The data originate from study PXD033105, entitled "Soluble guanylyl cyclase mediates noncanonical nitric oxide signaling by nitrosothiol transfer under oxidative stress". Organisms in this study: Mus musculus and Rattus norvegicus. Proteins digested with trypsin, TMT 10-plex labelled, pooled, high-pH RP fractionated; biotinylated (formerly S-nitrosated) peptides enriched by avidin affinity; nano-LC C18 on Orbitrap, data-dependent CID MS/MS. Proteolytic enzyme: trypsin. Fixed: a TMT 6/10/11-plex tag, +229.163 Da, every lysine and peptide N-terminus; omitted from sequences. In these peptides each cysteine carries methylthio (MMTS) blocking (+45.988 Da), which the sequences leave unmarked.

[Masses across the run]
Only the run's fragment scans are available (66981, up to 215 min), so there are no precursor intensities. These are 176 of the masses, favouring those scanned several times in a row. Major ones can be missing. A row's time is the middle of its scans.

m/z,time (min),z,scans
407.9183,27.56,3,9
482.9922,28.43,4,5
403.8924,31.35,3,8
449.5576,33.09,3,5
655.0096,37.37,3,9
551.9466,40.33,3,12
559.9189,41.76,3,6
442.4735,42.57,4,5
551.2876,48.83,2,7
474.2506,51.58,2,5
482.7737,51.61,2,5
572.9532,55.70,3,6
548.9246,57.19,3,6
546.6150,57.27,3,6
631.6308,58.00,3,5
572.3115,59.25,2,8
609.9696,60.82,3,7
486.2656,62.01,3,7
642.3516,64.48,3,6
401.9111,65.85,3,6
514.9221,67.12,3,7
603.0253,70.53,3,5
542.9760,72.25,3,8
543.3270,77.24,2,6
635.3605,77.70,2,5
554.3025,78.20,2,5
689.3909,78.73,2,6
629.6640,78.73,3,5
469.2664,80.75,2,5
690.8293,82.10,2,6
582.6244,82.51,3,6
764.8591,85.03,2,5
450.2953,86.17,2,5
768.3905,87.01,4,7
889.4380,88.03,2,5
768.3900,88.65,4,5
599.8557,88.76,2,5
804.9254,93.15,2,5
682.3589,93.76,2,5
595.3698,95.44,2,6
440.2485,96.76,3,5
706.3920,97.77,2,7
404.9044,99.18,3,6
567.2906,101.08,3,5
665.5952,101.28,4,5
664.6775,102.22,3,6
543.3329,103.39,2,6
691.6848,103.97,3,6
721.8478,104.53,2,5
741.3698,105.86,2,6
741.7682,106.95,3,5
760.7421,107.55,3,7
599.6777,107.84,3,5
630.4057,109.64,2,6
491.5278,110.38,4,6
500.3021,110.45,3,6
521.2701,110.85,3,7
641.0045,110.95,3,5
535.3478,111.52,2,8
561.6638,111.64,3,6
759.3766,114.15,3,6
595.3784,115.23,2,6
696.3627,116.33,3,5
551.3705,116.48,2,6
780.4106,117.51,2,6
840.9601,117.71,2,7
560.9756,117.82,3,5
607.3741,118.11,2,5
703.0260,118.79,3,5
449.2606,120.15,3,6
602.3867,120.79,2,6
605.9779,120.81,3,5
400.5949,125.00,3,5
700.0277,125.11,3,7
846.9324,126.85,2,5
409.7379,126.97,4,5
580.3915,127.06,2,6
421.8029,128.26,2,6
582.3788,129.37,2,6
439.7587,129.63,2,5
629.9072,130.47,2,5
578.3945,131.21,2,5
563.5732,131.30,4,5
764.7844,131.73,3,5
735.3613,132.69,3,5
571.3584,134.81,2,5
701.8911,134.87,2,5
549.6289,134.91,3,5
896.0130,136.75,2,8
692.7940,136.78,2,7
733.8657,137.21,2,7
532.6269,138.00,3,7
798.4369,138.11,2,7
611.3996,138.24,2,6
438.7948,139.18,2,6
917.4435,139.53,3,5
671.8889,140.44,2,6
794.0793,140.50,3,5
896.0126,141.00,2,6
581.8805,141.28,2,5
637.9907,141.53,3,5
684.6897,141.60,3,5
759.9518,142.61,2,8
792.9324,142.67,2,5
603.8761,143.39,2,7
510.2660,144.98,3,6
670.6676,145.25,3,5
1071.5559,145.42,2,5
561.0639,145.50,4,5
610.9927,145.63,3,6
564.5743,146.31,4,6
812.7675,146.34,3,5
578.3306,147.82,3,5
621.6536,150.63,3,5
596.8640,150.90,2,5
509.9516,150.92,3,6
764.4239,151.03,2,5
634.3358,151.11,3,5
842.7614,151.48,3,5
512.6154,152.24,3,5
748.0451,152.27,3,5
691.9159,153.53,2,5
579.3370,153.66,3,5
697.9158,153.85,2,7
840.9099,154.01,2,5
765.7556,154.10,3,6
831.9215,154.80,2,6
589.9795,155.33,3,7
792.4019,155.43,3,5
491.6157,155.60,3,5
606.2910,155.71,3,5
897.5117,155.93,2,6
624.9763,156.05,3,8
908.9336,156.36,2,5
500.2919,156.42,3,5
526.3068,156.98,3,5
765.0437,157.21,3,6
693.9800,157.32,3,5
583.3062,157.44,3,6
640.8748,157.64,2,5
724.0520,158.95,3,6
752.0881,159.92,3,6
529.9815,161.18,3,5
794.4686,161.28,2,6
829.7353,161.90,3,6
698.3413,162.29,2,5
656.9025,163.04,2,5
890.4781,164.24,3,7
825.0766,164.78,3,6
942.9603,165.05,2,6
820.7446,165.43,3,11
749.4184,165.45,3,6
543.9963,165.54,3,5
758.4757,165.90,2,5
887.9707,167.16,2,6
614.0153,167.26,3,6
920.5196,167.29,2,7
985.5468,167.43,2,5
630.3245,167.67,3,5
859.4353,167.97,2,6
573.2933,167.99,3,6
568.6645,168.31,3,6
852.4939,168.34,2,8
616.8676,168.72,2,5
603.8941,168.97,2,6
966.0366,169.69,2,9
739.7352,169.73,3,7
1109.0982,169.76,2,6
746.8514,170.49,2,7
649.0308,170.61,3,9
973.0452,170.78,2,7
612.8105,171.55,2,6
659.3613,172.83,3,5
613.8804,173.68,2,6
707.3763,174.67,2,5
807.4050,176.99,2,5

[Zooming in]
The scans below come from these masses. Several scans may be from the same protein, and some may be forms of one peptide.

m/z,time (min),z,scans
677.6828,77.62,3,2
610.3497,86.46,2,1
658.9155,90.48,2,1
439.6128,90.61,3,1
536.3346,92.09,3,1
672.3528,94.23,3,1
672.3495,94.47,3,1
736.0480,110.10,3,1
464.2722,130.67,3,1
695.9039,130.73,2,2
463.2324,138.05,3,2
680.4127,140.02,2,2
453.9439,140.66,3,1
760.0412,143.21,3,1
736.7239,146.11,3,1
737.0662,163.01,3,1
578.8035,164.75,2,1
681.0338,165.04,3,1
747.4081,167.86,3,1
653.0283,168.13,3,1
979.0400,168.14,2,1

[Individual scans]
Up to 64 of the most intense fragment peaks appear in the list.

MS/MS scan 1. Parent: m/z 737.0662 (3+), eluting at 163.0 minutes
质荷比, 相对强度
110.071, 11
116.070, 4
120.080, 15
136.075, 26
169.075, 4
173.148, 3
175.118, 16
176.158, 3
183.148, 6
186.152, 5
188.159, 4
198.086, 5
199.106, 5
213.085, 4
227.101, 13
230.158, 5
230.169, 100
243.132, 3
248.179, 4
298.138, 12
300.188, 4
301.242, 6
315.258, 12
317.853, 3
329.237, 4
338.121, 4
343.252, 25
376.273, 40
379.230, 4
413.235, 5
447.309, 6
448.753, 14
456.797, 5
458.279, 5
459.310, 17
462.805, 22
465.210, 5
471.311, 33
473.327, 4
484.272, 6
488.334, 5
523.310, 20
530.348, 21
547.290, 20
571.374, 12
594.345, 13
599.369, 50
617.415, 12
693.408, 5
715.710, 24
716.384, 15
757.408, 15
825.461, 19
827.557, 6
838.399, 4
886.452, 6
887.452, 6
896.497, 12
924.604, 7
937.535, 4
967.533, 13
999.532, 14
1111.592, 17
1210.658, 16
Rank 1: LQQPEAASGVLEYAM(+15.99)K (confidence 0.99)
Fragment annotation:
376.273  y1
523.310  y2
594.345  y3
757.408  y4
886.452  y5
999.532  y6
343.252  b1
471.311  b2
599.369  b3
825.461  b5
896.497  b6
967.533  b7
1111.592  b9
1210.658  b10
459.310  y2-CH4SO
530.348  y3-CH4SO
693.408  y4-CH4SO
315.258  a1
571.374  a3
199.106  int PE-CO
227.101  int PE
243.132  int LE
298.138  int PEA
136.075  imm(Y)
230.169  intact tag
887.452  y5 isotope

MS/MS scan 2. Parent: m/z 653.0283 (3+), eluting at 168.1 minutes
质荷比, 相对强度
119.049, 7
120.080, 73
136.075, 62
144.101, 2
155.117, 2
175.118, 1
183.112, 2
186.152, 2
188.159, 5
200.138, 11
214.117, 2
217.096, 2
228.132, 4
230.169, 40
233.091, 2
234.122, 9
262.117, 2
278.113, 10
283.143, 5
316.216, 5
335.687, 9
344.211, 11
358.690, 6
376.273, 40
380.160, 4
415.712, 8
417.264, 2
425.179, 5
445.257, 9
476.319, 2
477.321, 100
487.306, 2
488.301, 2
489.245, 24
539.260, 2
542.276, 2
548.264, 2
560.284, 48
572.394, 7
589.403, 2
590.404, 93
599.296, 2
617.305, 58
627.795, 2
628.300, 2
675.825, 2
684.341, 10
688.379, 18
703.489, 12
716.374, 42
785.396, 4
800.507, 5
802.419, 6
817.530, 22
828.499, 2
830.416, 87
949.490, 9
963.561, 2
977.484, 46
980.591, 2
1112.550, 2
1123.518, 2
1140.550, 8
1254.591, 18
Rank 1: NTDGVNFYNILTK (confidence 0.99)
Fragment annotation:
376.273  y1
477.321  y2
590.404  y3
703.489  y4
817.530  y5
980.591  y6
344.211  b1
445.257  b2
560.284  b3
617.305  b4
716.374  b5
830.416  b6
977.484  b7
1140.550  b8
1254.591  b9
572.394  y3-H2O
800.507  y5-NH3
963.561  y6-NH3
542.276  b3-H2O
599.296  b4-H2O
1123.518  b8-NH3
316.216  a1
417.264  a2
688.379  a5
802.419  a6
949.490  a7
1112.550  a8
200.138  int NI-CO
214.117  int VN
228.132  int NI
234.122  int NF-CO
262.117  int NF
278.113  int YN
425.179  int NFY
120.080  imm(F)
136.075  imm(Y)
230.169  intact tag

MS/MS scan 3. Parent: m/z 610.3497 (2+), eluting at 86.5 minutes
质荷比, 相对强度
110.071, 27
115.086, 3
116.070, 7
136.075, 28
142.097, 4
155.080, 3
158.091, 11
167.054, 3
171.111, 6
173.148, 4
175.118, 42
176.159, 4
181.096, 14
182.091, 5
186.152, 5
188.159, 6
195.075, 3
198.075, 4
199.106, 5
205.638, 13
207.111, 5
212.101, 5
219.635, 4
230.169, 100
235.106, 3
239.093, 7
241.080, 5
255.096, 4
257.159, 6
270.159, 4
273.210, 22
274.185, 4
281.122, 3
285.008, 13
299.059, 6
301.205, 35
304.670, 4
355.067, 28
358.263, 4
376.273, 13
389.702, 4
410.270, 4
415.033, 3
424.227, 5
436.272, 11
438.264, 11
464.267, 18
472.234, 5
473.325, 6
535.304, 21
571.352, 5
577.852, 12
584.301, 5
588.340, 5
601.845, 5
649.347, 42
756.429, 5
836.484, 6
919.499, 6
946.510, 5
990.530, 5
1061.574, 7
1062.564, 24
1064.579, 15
Rank 1: AYANPTVVR (confidence 0.99)
Fragment annotation:
175.118  y1
274.185  y2
571.352  y5
756.429  y7
919.499  y8
301.205  b1
464.267  b2
535.304  b3
649.347  b4
946.510  b7
158.091  y1-NH3
257.159  y2-NH3
273.210  a1
436.272  a2
136.075  imm(Y)
230.169  intact tag

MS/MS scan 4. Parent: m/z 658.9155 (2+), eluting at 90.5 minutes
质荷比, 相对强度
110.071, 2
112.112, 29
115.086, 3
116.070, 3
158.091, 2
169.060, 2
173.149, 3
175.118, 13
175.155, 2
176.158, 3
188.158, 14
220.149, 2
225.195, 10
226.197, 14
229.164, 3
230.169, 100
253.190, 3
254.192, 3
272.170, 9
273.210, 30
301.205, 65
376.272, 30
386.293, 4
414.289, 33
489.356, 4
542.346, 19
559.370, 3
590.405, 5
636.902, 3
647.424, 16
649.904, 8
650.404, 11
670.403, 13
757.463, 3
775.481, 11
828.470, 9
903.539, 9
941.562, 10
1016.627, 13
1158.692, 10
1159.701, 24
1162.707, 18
Rank 1: AIQQGTIK (confidence 0.99)
Fragment annotation:
376.272  y1
489.356  y2
590.405  y3
647.424  y4
775.481  y5
903.539  y6
1016.627  y7
301.205  b1
414.289  b2
542.346  b3
670.403  b4
828.470  b6
941.562  b7
273.210  a1
386.293  a2
649.904  precursor-H2O^2+
650.404  precursor-NH3^2+
230.169  intact tag

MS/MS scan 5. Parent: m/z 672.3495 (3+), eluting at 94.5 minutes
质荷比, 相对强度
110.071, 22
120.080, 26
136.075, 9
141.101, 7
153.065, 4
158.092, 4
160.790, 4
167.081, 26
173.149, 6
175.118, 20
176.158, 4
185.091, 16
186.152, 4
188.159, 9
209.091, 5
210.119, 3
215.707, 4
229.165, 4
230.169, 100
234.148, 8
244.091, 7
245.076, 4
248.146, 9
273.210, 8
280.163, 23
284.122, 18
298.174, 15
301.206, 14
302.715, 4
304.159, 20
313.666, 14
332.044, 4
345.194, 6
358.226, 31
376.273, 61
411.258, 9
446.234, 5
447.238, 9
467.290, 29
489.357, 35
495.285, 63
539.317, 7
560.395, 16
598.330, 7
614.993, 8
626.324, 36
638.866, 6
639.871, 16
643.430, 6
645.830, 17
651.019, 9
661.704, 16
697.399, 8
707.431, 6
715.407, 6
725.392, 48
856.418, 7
Rank 1: AGHMVPADQGDM(+15.99)ALK (confidence 0.99)
Fragment annotation:
376.273  y1
489.357  y2
560.395  y3
707.431  y4
645.830  y10^2+
301.206  b1
358.226  b2
495.285  b3
248.146  b3^2+
626.324  b4
313.666  b4^2+
725.392  b5
643.430  y4-CH4SO
273.210  a1
467.290  a3
598.330  a4
697.399  a5
651.019  precursor-CH4SO^3+
244.091  int DQ
284.122  int PAD
110.071  imm(H)
230.169  intact tag

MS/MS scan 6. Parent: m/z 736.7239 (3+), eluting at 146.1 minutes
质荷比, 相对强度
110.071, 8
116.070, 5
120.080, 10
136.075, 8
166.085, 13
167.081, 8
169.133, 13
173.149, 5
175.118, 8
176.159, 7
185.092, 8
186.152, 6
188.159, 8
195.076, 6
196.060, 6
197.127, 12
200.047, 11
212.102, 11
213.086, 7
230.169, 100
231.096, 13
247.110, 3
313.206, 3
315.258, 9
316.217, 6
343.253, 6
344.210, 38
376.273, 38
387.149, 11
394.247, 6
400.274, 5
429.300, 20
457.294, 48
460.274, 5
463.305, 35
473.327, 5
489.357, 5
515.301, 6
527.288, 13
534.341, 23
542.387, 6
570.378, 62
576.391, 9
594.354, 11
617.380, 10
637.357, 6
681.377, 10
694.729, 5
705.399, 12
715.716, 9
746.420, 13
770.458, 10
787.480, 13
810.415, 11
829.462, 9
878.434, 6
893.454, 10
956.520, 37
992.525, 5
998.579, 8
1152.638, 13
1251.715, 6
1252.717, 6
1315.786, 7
Rank 1: NLLPSSDPVVM(+15.99)EM(+15.99)ASK (confidence 0.99)
Fragment annotation:
376.273  y1
463.305  y2
534.341  y3
681.377  y4
810.415  y5
344.210  b1
457.294  b2
570.378  b3
956.520  b7
1152.638  b9
1251.715  b10
617.380  y4-CH4SO
746.420  y5-CH4SO
893.454  y6-CH4SO
992.525  y7-CH4SO
316.217  a1
429.300  a2
542.387  a3
167.081  int PS-H2O
169.133  int PV-CO
185.092  int PS
197.127  int PV
213.086  int DP
247.110  int VM(+15.99)
387.149  int PSSD
230.169  intact tag
1252.717  b10 isotope

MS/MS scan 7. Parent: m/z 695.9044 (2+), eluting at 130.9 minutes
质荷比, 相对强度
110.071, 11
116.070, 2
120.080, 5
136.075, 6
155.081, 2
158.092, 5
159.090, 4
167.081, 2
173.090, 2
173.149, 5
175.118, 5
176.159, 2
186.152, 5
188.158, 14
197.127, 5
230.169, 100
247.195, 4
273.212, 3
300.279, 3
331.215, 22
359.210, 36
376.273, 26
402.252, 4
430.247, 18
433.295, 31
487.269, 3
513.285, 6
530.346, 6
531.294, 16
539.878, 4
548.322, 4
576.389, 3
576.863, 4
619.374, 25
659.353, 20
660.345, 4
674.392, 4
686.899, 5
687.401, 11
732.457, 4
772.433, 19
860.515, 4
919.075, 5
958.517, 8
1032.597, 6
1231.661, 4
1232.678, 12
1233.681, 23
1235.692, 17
Rank 1: EATQLWGK (confidence 0.99)
Fragment annotation:
376.273  y1
433.295  y2
619.374  y3
732.457  y4
860.515  y5
1032.597  y7
359.210  b1
430.247  b2
531.294  b3
659.353  b4
772.433  b5
958.517  b6
513.285  b3-H2O
331.215  a1
402.252  a2
686.899  precursor-H2O^2+
155.081  int AT-H2O
173.090  int AT
159.090  imm(W)
230.169  intact tag

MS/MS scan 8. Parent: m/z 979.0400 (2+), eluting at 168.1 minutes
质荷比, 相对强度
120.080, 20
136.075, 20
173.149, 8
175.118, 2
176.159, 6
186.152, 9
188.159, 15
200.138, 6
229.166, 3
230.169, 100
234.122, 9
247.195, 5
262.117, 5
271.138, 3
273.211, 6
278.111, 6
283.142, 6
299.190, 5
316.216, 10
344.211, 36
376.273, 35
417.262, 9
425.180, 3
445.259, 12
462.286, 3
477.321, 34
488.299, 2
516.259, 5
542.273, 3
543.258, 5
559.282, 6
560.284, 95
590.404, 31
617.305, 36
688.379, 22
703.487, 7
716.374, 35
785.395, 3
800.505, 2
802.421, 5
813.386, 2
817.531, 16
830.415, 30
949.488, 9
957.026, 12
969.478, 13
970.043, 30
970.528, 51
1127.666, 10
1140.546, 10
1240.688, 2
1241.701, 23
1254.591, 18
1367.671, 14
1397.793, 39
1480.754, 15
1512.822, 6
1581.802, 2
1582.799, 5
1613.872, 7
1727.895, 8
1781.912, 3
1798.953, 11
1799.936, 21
The same neutral mass as scan 2, in a different charge state and at about the same time. The peaks in common include scan 2's b6, b8, b9, y1, y2, y3, y4 and y5.
Rank 1: NTDGVNFYNILTK (confidence 0.99)
Fragment annotation:
376.273  y1
477.321  y2
590.404  y3
703.487  y4
817.531  y5
1127.666  y7
1241.701  y8
1397.793  y10
1512.822  y11
1613.872  y12
344.211  b1
445.259  b2
560.284  b3
617.305  b4
716.374  b5
830.415  b6
1140.546  b8
1254.591  b9
1367.671  b10
1480.754  b11
1581.802  b12
800.505  y5-NH3
542.273  b3-H2O
543.258  b3-NH3
813.386  b6-NH3
316.216  a1
417.262  a2
688.379  a5
802.421  a6
970.528  precursor-NH3^2+
234.122  int NF-CO
262.117  int NF
271.138  int GVN
278.111  int YN
425.180  int NFY
120.080  imm(F)
136.075  imm(Y)
230.169  intact tag

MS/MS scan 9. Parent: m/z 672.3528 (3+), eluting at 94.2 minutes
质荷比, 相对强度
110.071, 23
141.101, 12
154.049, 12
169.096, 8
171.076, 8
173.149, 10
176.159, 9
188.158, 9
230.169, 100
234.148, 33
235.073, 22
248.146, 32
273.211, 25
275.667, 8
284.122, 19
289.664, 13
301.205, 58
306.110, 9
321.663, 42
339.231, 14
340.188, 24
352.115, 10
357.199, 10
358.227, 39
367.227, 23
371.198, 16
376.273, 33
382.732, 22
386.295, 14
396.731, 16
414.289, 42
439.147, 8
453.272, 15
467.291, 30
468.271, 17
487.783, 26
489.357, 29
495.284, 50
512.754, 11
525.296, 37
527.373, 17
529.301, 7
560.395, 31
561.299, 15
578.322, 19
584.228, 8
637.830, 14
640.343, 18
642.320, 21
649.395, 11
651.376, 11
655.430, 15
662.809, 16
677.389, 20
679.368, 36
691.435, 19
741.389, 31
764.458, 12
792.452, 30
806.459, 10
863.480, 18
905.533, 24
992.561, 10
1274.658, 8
The same precursor as scan 5 and at about the same time. A modification may sit on another residue here, which would move the fragments between the two sites. Recurring here: scan 5's b1, b2, b3, b3^2+, y1, y2 and y3.
Rank 1: AGHM(+15.99)VPADQGDMALK (confidence 0.99)
Fragment annotation:
376.273  y1
489.357  y2
560.395  y3
691.435  y4
806.459  y5
863.480  y6
1274.658  y10
637.830  y10^2+
301.205  b1
358.227  b2
495.284  b3
248.146  b3^2+
642.320  b4
321.663  b4^2+
741.389  b5
371.198  b5^2+
512.754  b8^2+
662.809  b11^2+
578.322  b4-CH4SO
677.389  b5-CH4SO
273.211  a1
467.291  a3
141.101  int PA-CO
169.096  int PA
284.122  int PAD
584.228  int PADQGD
110.071  imm(H)
230.169  intact tag

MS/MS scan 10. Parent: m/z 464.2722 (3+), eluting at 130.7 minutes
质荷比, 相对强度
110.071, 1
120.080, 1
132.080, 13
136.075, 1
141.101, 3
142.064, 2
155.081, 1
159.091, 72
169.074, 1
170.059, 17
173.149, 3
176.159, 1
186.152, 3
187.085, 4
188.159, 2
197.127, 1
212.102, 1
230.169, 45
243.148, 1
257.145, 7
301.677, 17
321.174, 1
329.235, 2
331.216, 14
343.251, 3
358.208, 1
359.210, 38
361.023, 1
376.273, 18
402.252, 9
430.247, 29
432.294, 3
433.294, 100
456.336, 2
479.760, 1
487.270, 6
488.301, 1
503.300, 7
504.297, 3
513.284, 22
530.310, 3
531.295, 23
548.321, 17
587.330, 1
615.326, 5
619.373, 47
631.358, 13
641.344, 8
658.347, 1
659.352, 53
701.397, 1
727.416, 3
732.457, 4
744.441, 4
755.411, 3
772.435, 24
Same neutral mass as scan 7, at another charge and at about the same time. The peaks in common include scan 7's b2, b3, b4, b5, y1, y2, y3 and y4.
Rank 1: EATQLWGK (confidence 0.99)
Fragment annotation:
376.273  y1
433.294  y2
619.373  y3
732.457  y4
359.210  b1
430.247  b2
531.295  b3
659.352  b4
772.435  b5
301.677  y3-NH3^2+
513.284  b3-H2O
641.344  b4-H2O
755.411  b5-NH3
331.216  a1
402.252  a2
503.300  a3
631.358  a4
744.441  a5
159.091  imm(W)
230.169  intact tag

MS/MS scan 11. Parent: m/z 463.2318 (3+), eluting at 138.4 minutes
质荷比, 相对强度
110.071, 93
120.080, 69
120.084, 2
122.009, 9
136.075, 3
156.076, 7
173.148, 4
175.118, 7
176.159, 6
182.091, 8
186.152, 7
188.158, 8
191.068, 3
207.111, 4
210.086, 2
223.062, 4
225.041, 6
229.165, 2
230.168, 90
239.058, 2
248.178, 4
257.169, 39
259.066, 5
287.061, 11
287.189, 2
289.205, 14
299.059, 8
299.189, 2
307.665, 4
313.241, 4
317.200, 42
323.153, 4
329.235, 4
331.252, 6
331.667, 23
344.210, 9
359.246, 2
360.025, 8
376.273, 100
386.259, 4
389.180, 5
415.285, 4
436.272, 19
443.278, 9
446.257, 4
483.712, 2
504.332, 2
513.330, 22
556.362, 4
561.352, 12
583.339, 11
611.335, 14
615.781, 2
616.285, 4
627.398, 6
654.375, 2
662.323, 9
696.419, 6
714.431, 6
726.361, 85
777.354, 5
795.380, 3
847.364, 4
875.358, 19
Rank 1: SFFDCHK (confidence 0.99)
Fragment annotation:
376.273  y1
513.330  y2
257.169  y2^2+
662.323  y3
331.667  y3^2+
777.354  y4
389.180  y4^2+
317.200  b1
611.335  b3
726.361  b4
875.358  b5
359.246  y1-NH3
323.153  y3-NH3^2+
446.257  b2-H2O
289.205  a1
436.272  a2
583.339  a3
847.364  a5
259.066  int CH-CO
287.061  int CH
110.071  imm(H)
120.080  imm(F)
230.168  intact tag

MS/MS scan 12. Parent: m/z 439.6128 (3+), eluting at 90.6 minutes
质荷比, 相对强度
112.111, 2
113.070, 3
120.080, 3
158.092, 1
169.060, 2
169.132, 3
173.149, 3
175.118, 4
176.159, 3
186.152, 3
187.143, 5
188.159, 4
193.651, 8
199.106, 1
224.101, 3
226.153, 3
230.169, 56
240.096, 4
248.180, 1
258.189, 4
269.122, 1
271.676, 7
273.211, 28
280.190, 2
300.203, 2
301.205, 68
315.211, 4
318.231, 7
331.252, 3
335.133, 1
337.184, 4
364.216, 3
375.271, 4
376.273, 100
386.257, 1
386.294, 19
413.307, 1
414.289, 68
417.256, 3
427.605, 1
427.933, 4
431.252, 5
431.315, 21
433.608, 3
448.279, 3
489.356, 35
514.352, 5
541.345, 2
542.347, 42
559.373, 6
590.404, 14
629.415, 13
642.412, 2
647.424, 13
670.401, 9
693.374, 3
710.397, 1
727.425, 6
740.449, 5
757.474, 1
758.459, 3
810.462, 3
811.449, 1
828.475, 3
Same neutral mass as scan 4, in a different charge state and at about the same time. Recurring here: that scan's b2, b3, b4, b6, y1, y2, y3 and y4.
Rank 1: AIQQGTIK (confidence 0.99)
Fragment annotation:
376.273  y1
489.356  y2
590.404  y3
647.424  y4
301.205  b1
414.289  b2
542.347  b3
670.401  b4
727.425  b5
828.475  b6
629.415  y4-H2O
315.211  y4-H2O^2+
757.474  y5-H2O
758.459  y5-NH3
710.397  b5-NH3
810.462  b6-H2O
811.449  b6-NH3
273.211  a1
386.294  a2
514.352  a3
642.412  a4
433.608  precursor-H2O^3+
230.169  intact tag

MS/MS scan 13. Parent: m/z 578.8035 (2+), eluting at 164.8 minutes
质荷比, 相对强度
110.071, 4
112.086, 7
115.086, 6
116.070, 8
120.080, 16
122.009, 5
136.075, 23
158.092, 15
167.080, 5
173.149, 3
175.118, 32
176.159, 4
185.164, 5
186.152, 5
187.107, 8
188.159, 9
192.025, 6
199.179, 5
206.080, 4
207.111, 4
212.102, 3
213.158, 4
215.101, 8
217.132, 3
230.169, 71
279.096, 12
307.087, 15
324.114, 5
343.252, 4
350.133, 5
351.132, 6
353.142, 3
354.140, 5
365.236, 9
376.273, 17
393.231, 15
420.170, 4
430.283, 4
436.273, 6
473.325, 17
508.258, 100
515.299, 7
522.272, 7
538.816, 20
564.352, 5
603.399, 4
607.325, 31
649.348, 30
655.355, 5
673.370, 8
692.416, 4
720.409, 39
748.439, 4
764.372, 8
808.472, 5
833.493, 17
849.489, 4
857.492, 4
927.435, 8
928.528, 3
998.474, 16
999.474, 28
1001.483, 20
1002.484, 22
Rank 1: YDVLICR (confidence 0.99)
Fragment annotation:
175.118  y1
324.114  y2
649.348  y5
764.372  y6
393.231  b1
508.258  b2
607.325  b3
720.409  b4
833.493  b5
158.092  y1-NH3
307.087  y2-NH3
420.170  y3-NH3
365.236  a1
692.416  a4
185.164  int VL-CO
187.107  int DV-CO
213.158  int VL
215.101  int DV
112.086  imm(R-NH3)
136.075  imm(Y)
230.169  intact tag

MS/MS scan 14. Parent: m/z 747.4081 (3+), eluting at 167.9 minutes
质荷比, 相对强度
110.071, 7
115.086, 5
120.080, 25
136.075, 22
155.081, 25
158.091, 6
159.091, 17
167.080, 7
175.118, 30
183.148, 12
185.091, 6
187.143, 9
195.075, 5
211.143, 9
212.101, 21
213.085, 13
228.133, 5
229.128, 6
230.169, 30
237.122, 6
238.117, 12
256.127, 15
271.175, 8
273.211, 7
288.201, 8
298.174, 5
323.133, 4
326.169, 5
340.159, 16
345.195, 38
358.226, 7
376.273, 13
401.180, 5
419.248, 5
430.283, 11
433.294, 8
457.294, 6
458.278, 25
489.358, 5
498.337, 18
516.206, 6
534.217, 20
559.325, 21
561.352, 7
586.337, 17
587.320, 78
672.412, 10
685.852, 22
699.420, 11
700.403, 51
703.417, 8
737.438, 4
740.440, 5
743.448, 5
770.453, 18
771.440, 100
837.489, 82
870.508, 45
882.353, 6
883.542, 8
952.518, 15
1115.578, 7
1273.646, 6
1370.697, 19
Rank 1: DLELAVPGTYDPNQPIIR (confidence 0.99)
Fragment annotation:
175.118  y1
288.201  y2
498.337  y4
740.440  y6
837.489  y7
419.248  y7^2+
952.518  y8
1115.578  y9
1273.646  y11
1370.697  y12
685.852  y12^2+
345.195  b1
458.278  b2
587.320  b3
700.403  b4
771.440  b5
870.508  b6
158.091  y1-NH3
271.175  y2-NH3
430.283  a2
559.325  a3
672.412  a4
743.448  a5
155.081  int PG
183.148  int PI-CO
185.091  int DP-CO
211.143  int PI
212.101  int PN
213.085  int DP
238.117  int PGT-H2O
256.127  int PGT
340.159  int PNQ
534.217  int PGTYD
136.075  imm(Y)
230.169  intact tag

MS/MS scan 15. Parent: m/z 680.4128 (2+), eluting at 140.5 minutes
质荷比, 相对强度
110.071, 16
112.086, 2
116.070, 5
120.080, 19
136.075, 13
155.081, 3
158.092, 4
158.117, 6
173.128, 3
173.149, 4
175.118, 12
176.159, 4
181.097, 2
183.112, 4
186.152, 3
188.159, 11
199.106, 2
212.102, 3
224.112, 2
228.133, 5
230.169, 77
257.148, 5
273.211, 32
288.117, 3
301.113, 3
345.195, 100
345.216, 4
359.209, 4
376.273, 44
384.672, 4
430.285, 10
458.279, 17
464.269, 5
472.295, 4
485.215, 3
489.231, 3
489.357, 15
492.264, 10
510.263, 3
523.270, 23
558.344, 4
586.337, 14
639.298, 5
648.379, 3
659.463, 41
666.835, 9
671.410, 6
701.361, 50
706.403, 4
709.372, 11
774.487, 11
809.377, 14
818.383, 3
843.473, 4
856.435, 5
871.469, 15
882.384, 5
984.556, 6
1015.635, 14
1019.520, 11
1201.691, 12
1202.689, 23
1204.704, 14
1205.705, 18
Rank 1: DIQDGLLK (confidence 0.95)
Fragment annotation:
376.273  y1
489.357  y2
659.463  y4
774.487  y5
1015.635  y7
345.195  b1
458.279  b2
586.337  b3
701.361  b4
871.469  b6
984.556  b7
430.285  a2
558.344  a3
843.473  a6
671.410  precursor-H2O^2+
301.113  int QDG
230.169  intact tag

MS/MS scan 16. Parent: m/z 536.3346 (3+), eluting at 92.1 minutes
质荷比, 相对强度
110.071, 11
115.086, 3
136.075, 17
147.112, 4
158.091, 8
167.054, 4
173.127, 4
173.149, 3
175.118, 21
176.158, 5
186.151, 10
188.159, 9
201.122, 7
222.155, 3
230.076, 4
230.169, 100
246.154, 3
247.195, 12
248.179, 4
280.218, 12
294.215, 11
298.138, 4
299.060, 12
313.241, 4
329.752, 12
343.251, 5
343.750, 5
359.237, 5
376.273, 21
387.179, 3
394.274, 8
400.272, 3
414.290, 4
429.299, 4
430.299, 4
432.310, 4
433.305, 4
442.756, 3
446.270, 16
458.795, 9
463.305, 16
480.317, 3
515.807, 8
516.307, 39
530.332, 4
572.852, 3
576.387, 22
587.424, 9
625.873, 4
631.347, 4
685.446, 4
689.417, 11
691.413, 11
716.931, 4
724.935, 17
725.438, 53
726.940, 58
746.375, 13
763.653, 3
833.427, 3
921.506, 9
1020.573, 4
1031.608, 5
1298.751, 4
Rank 1: KVTEDLSK (confidence 0.99)
Fragment annotation:
376.273  y1
463.305  y2
576.387  y3
691.413  y4
921.506  y6
1020.573  y7
587.424  b1
294.215  b1^2+
343.750  b2^2+
394.274  b3^2+
458.795  b4^2+
1031.608  b5
516.307  b5^2+
572.852  b6^2+
530.332  precursor-H2O^3+
230.169  intact tag

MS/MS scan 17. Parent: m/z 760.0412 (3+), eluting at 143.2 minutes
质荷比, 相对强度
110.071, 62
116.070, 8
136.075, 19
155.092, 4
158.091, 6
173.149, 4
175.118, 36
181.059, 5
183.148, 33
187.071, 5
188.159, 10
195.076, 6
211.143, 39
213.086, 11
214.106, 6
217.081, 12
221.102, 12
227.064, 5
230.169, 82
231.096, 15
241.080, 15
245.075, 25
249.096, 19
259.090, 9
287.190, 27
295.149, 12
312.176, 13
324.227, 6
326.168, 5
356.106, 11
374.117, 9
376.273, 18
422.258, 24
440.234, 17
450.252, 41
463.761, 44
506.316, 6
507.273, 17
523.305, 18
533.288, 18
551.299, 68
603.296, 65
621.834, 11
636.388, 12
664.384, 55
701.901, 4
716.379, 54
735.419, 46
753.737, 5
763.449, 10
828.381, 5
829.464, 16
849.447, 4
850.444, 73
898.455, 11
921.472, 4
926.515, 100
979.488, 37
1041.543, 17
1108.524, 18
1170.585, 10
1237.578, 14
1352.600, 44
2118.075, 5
Rank 1: GYTLADEEEDPLIYQHR (confidence 0.99)
Fragment annotation:
175.118  y1
312.176  y2
440.234  y3
603.296  y4
716.379  y5
829.464  y6
926.515  y7
463.761  y7^2+
1041.543  y8
1170.585  y9
287.190  b1
450.252  b2
551.299  b3
664.384  b4
735.419  b5
850.444  b6
979.488  b7
1108.524  b8
1237.578  b9
1352.600  b10
158.091  y1-NH3
295.149  y2-NH3
533.288  b3-H2O
422.258  a2
523.305  a3
636.388  a4
183.148  int PL-CO
187.071  int AD
211.143  int PL
213.086  int DP
217.081  int DE-CO
227.064  int DE-H2O
231.096  int EE-CO
241.080  int EE-H2O
245.075  int DE
259.090  int EE
324.227  int PLI
326.168  int DPL
356.106  int DEE-H2O
374.117  int DEE
110.071  imm(H)
136.075  imm(Y)
230.169  intact tag

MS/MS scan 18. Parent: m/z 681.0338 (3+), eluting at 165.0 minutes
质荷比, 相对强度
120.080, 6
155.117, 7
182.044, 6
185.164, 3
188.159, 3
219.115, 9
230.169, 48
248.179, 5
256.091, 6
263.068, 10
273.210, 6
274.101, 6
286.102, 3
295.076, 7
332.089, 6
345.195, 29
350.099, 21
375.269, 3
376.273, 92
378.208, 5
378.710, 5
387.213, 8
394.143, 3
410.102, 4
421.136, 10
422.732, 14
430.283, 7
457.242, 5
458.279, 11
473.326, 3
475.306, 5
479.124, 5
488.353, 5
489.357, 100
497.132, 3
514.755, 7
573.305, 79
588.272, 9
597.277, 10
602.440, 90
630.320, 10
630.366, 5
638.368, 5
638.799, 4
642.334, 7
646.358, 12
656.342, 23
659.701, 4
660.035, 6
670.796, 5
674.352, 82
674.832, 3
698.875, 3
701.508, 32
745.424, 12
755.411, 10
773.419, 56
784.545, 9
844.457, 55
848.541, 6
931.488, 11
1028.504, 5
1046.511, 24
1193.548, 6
Rank 1: DLDTVASDM(+15.99)M(+15.99)VLLK (confidence 0.99)
Fragment annotation:
376.273  y1
489.357  y2
602.440  y3
701.508  y4
848.541  y5
345.195  b1
458.279  b2
573.305  b3
674.352  b4
773.419  b5
844.457  b6
931.488  b7
1046.511  b8
1193.548  b9
784.545  y5-CH4SO
656.342  b4-H2O
755.411  b5-H2O
1028.504  b8-H2O
430.283  a2
646.358  a4
745.424  a5
659.701  precursor-CH4SO^3+
256.091  int ASD-H2O
263.068  int DM(+15.99)
274.101  int ASD
295.076  int M(+15.99)M(+15.99)
332.089  int SDM(+15.99)-H2O
350.099  int SDM(+15.99)
394.143  int M(+15.99)M(+15.99)V
410.102  int DM(+15.99)M(+15.99)
421.136  int ASDM(+15.99)
497.132  int SDM(+15.99)M(+15.99)
230.169  intact tag
660.035  precursor-CH4SO^3+ isotope

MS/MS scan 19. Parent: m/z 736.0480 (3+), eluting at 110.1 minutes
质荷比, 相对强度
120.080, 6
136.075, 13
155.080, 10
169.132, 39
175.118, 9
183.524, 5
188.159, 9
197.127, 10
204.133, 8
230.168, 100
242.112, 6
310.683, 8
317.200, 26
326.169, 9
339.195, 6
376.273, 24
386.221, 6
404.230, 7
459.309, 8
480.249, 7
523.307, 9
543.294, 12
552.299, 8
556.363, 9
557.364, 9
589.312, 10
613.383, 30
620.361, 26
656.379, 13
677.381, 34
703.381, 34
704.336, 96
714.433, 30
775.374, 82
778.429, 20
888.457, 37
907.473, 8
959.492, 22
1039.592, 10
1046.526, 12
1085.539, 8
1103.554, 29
Rank 1: SSQGDALASGPVETGPM(+15.99)K (confidence 0.99)
Fragment annotation:
376.273  y1
523.307  y2
620.361  y3
310.683  y3^2+
677.381  y4
339.195  y4^2+
778.429  y5
907.473  y6
552.299  y8^2+
317.200  b1
404.230  b2
589.312  b4
704.336  b5
775.374  b6
888.457  b7
959.492  b8
1046.526  b9
1103.554  b10
459.309  y2-CH4SO
556.363  y3-CH4SO
613.383  y4-CH4SO
714.433  y5-CH4SO
1039.592  y8-CH4SO
543.294  y8-H2O^2+
386.221  b2-H2O
1085.539  b10-H2O
155.080  int GP
169.132  int PV-CO
197.127  int PV
242.112  int SGP
326.169  int PVE
230.168  intact tag

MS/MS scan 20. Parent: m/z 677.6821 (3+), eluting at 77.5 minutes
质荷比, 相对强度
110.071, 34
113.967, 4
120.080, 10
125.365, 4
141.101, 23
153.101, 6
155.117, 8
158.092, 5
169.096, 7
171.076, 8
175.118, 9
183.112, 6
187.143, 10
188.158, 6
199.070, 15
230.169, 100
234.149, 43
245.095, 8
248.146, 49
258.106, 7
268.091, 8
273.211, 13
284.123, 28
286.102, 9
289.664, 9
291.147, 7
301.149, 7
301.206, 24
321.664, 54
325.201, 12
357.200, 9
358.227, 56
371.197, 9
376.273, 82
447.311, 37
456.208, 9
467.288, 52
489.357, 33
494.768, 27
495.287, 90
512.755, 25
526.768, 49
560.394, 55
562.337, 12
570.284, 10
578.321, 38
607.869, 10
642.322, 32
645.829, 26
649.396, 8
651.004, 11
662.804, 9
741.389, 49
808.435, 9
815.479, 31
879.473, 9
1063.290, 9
Against scan 9, the neutral mass is about 15.99 Da heavier. Recurring here: scan 9's b4^2+, b5, b5^2+, b8^2+, b11^2+, y1, y2 and y3. Shifted by that mass, divided by the ion's charge: that scan's y6 to 879.473, y10^2+ to 645.829.
Rank 1: AGHM(+15.99)VPADQGDM(+15.99)ALK (confidence 0.99)
Fragment annotation:
376.273  y1
489.357  y2
560.394  y3
879.473  y6
645.829  y10^2+
301.206  b1
358.227  b2
495.287  b3
248.146  b3^2+
642.322  b4
321.664  b4^2+
741.389  b5
371.197  b5^2+
512.755  b8^2+
662.804  b11^2+
815.479  y6-CH4SO
578.321  b4-CH4SO
273.211  a1
467.288  a3
141.101  int PA-CO
169.096  int PA
284.123  int PAD
110.071  imm(H)
230.169  intact tag

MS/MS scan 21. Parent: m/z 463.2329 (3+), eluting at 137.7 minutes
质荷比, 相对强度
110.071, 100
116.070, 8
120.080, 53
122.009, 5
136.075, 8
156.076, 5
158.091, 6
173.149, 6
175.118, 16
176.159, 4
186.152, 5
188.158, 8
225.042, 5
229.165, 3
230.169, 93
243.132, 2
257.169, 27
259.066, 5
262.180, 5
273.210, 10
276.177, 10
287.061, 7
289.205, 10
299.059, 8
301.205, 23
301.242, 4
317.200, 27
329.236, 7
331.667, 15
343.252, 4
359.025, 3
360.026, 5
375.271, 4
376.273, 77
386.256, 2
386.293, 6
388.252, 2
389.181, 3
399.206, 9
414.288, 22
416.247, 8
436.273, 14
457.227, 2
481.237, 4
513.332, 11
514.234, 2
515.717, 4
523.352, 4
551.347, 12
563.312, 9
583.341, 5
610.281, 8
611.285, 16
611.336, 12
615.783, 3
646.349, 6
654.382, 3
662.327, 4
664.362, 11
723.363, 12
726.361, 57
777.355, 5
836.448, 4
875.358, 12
The same precursor as scan 11. Shared peaks include that scan's b5, y1, y2, y2^2+, y3, y3^2+, y4 and y4^2+.
Rank 1: SFFDCHK (confidence 0.99)
Fragment annotation:
376.273  y1
513.332  y2
257.169  y2^2+
662.327  y3
331.667  y3^2+
777.355  y4
389.181  y4^2+
317.200  b1
611.336  b3
726.361  b4
875.358  b5
289.205  a1
436.273  a2
583.341  a3
457.227  precursor-H2O^3+
259.066  int CH-CO
287.061  int CH
110.071  imm(H)
120.080  imm(F)
230.169  intact tag

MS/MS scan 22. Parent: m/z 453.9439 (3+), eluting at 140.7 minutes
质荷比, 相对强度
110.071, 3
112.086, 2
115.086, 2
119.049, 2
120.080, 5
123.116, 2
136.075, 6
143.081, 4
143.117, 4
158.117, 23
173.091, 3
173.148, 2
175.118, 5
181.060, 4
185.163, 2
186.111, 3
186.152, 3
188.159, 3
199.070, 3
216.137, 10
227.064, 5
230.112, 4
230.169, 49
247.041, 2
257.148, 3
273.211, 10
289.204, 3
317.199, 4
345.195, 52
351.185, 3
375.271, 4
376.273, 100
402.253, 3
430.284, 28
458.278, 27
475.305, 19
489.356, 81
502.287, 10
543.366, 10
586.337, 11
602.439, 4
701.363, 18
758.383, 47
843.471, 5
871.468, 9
The same neutral mass as scan 15, in a different charge state and at about the same time. The peaks in common include scan 15's b1, b2, b3, b4, b6, y1 and y2.
Rank 1: DIQDGLLK (confidence 0.99)
Fragment annotation:
376.273  y1
489.356  y2
602.439  y3
345.195  b1
458.278  b2
586.337  b3
701.363  b4
758.383  b5
871.468  b6
317.199  a1
430.284  a2
843.471  a6
230.169  intact tag

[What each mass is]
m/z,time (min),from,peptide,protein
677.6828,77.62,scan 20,AGHM(+15.99)VPADQGDM(+15.99)ALK,Scpep1
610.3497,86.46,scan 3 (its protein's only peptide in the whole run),AYANPTVVR,Fbxo11 (rests on one peptide)
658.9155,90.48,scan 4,AIQQGTIK,Scpep1
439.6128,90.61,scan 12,AIQQGTIK,Scpep1
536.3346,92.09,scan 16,KVTEDLSK,Mtor
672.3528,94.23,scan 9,AGHM(+15.99)VPADQGDMALK,Scpep1
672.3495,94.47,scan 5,AGHMVPADQGDM(+15.99)ALK,Scpep1
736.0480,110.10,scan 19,SSQGDALASGPVETGPM(+15.99)K,Mtor
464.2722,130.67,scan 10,EATQLWGK,Scpep1
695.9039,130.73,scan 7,EATQLWGK,Scpep1
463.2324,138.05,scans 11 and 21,SFFDCHK,Scpep1
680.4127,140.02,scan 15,DIQDGLLK,Mtor
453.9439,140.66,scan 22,DIQDGLLK,Mtor
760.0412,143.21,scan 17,GYTLADEEEDPLIYQHR,Mtor
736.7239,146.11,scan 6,NLLPSSDPVVM(+15.99)EM(+15.99)ASK,Mtor
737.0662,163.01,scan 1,LQQPEAASGVLEYAM(+15.99)K,Mtor
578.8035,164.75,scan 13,YDVLICR,Mtor
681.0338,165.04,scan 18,DLDTVASDM(+15.99)M(+15.99)VLLK,Scpep1
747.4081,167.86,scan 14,DLELAVPGTYDPNQPIIR,Mtor
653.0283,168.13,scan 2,NTDGVNFYNILTK,Scpep1
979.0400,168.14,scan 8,NTDGVNFYNILTK,Scpep1

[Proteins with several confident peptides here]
- Scans 1, 6, 13, 14, 15, 16, 17, 19 and 22: 8 peptides of Serine/threonine-protein kinase mTOR (Mtor, P42346, Rattus norvegicus). These scans cover residues 113-128, 534-541, 1209-1215, 1219-1235, 1239-1256, 1423-1438, 1868-1875 and 2135-2152 of its 2549 residues.
- Scans 2, 4, 5, 7, 8, 9, 10, 11, 12, 18, 20 and 21: 6 peptides of Retinoid-inducible serine carboxypeptidase (Scpep1, Q920A6, Rattus norvegicus). These scans cover residues 134-154, 183-190, 248-255, 263-275 and 429-443 of its 452 residues.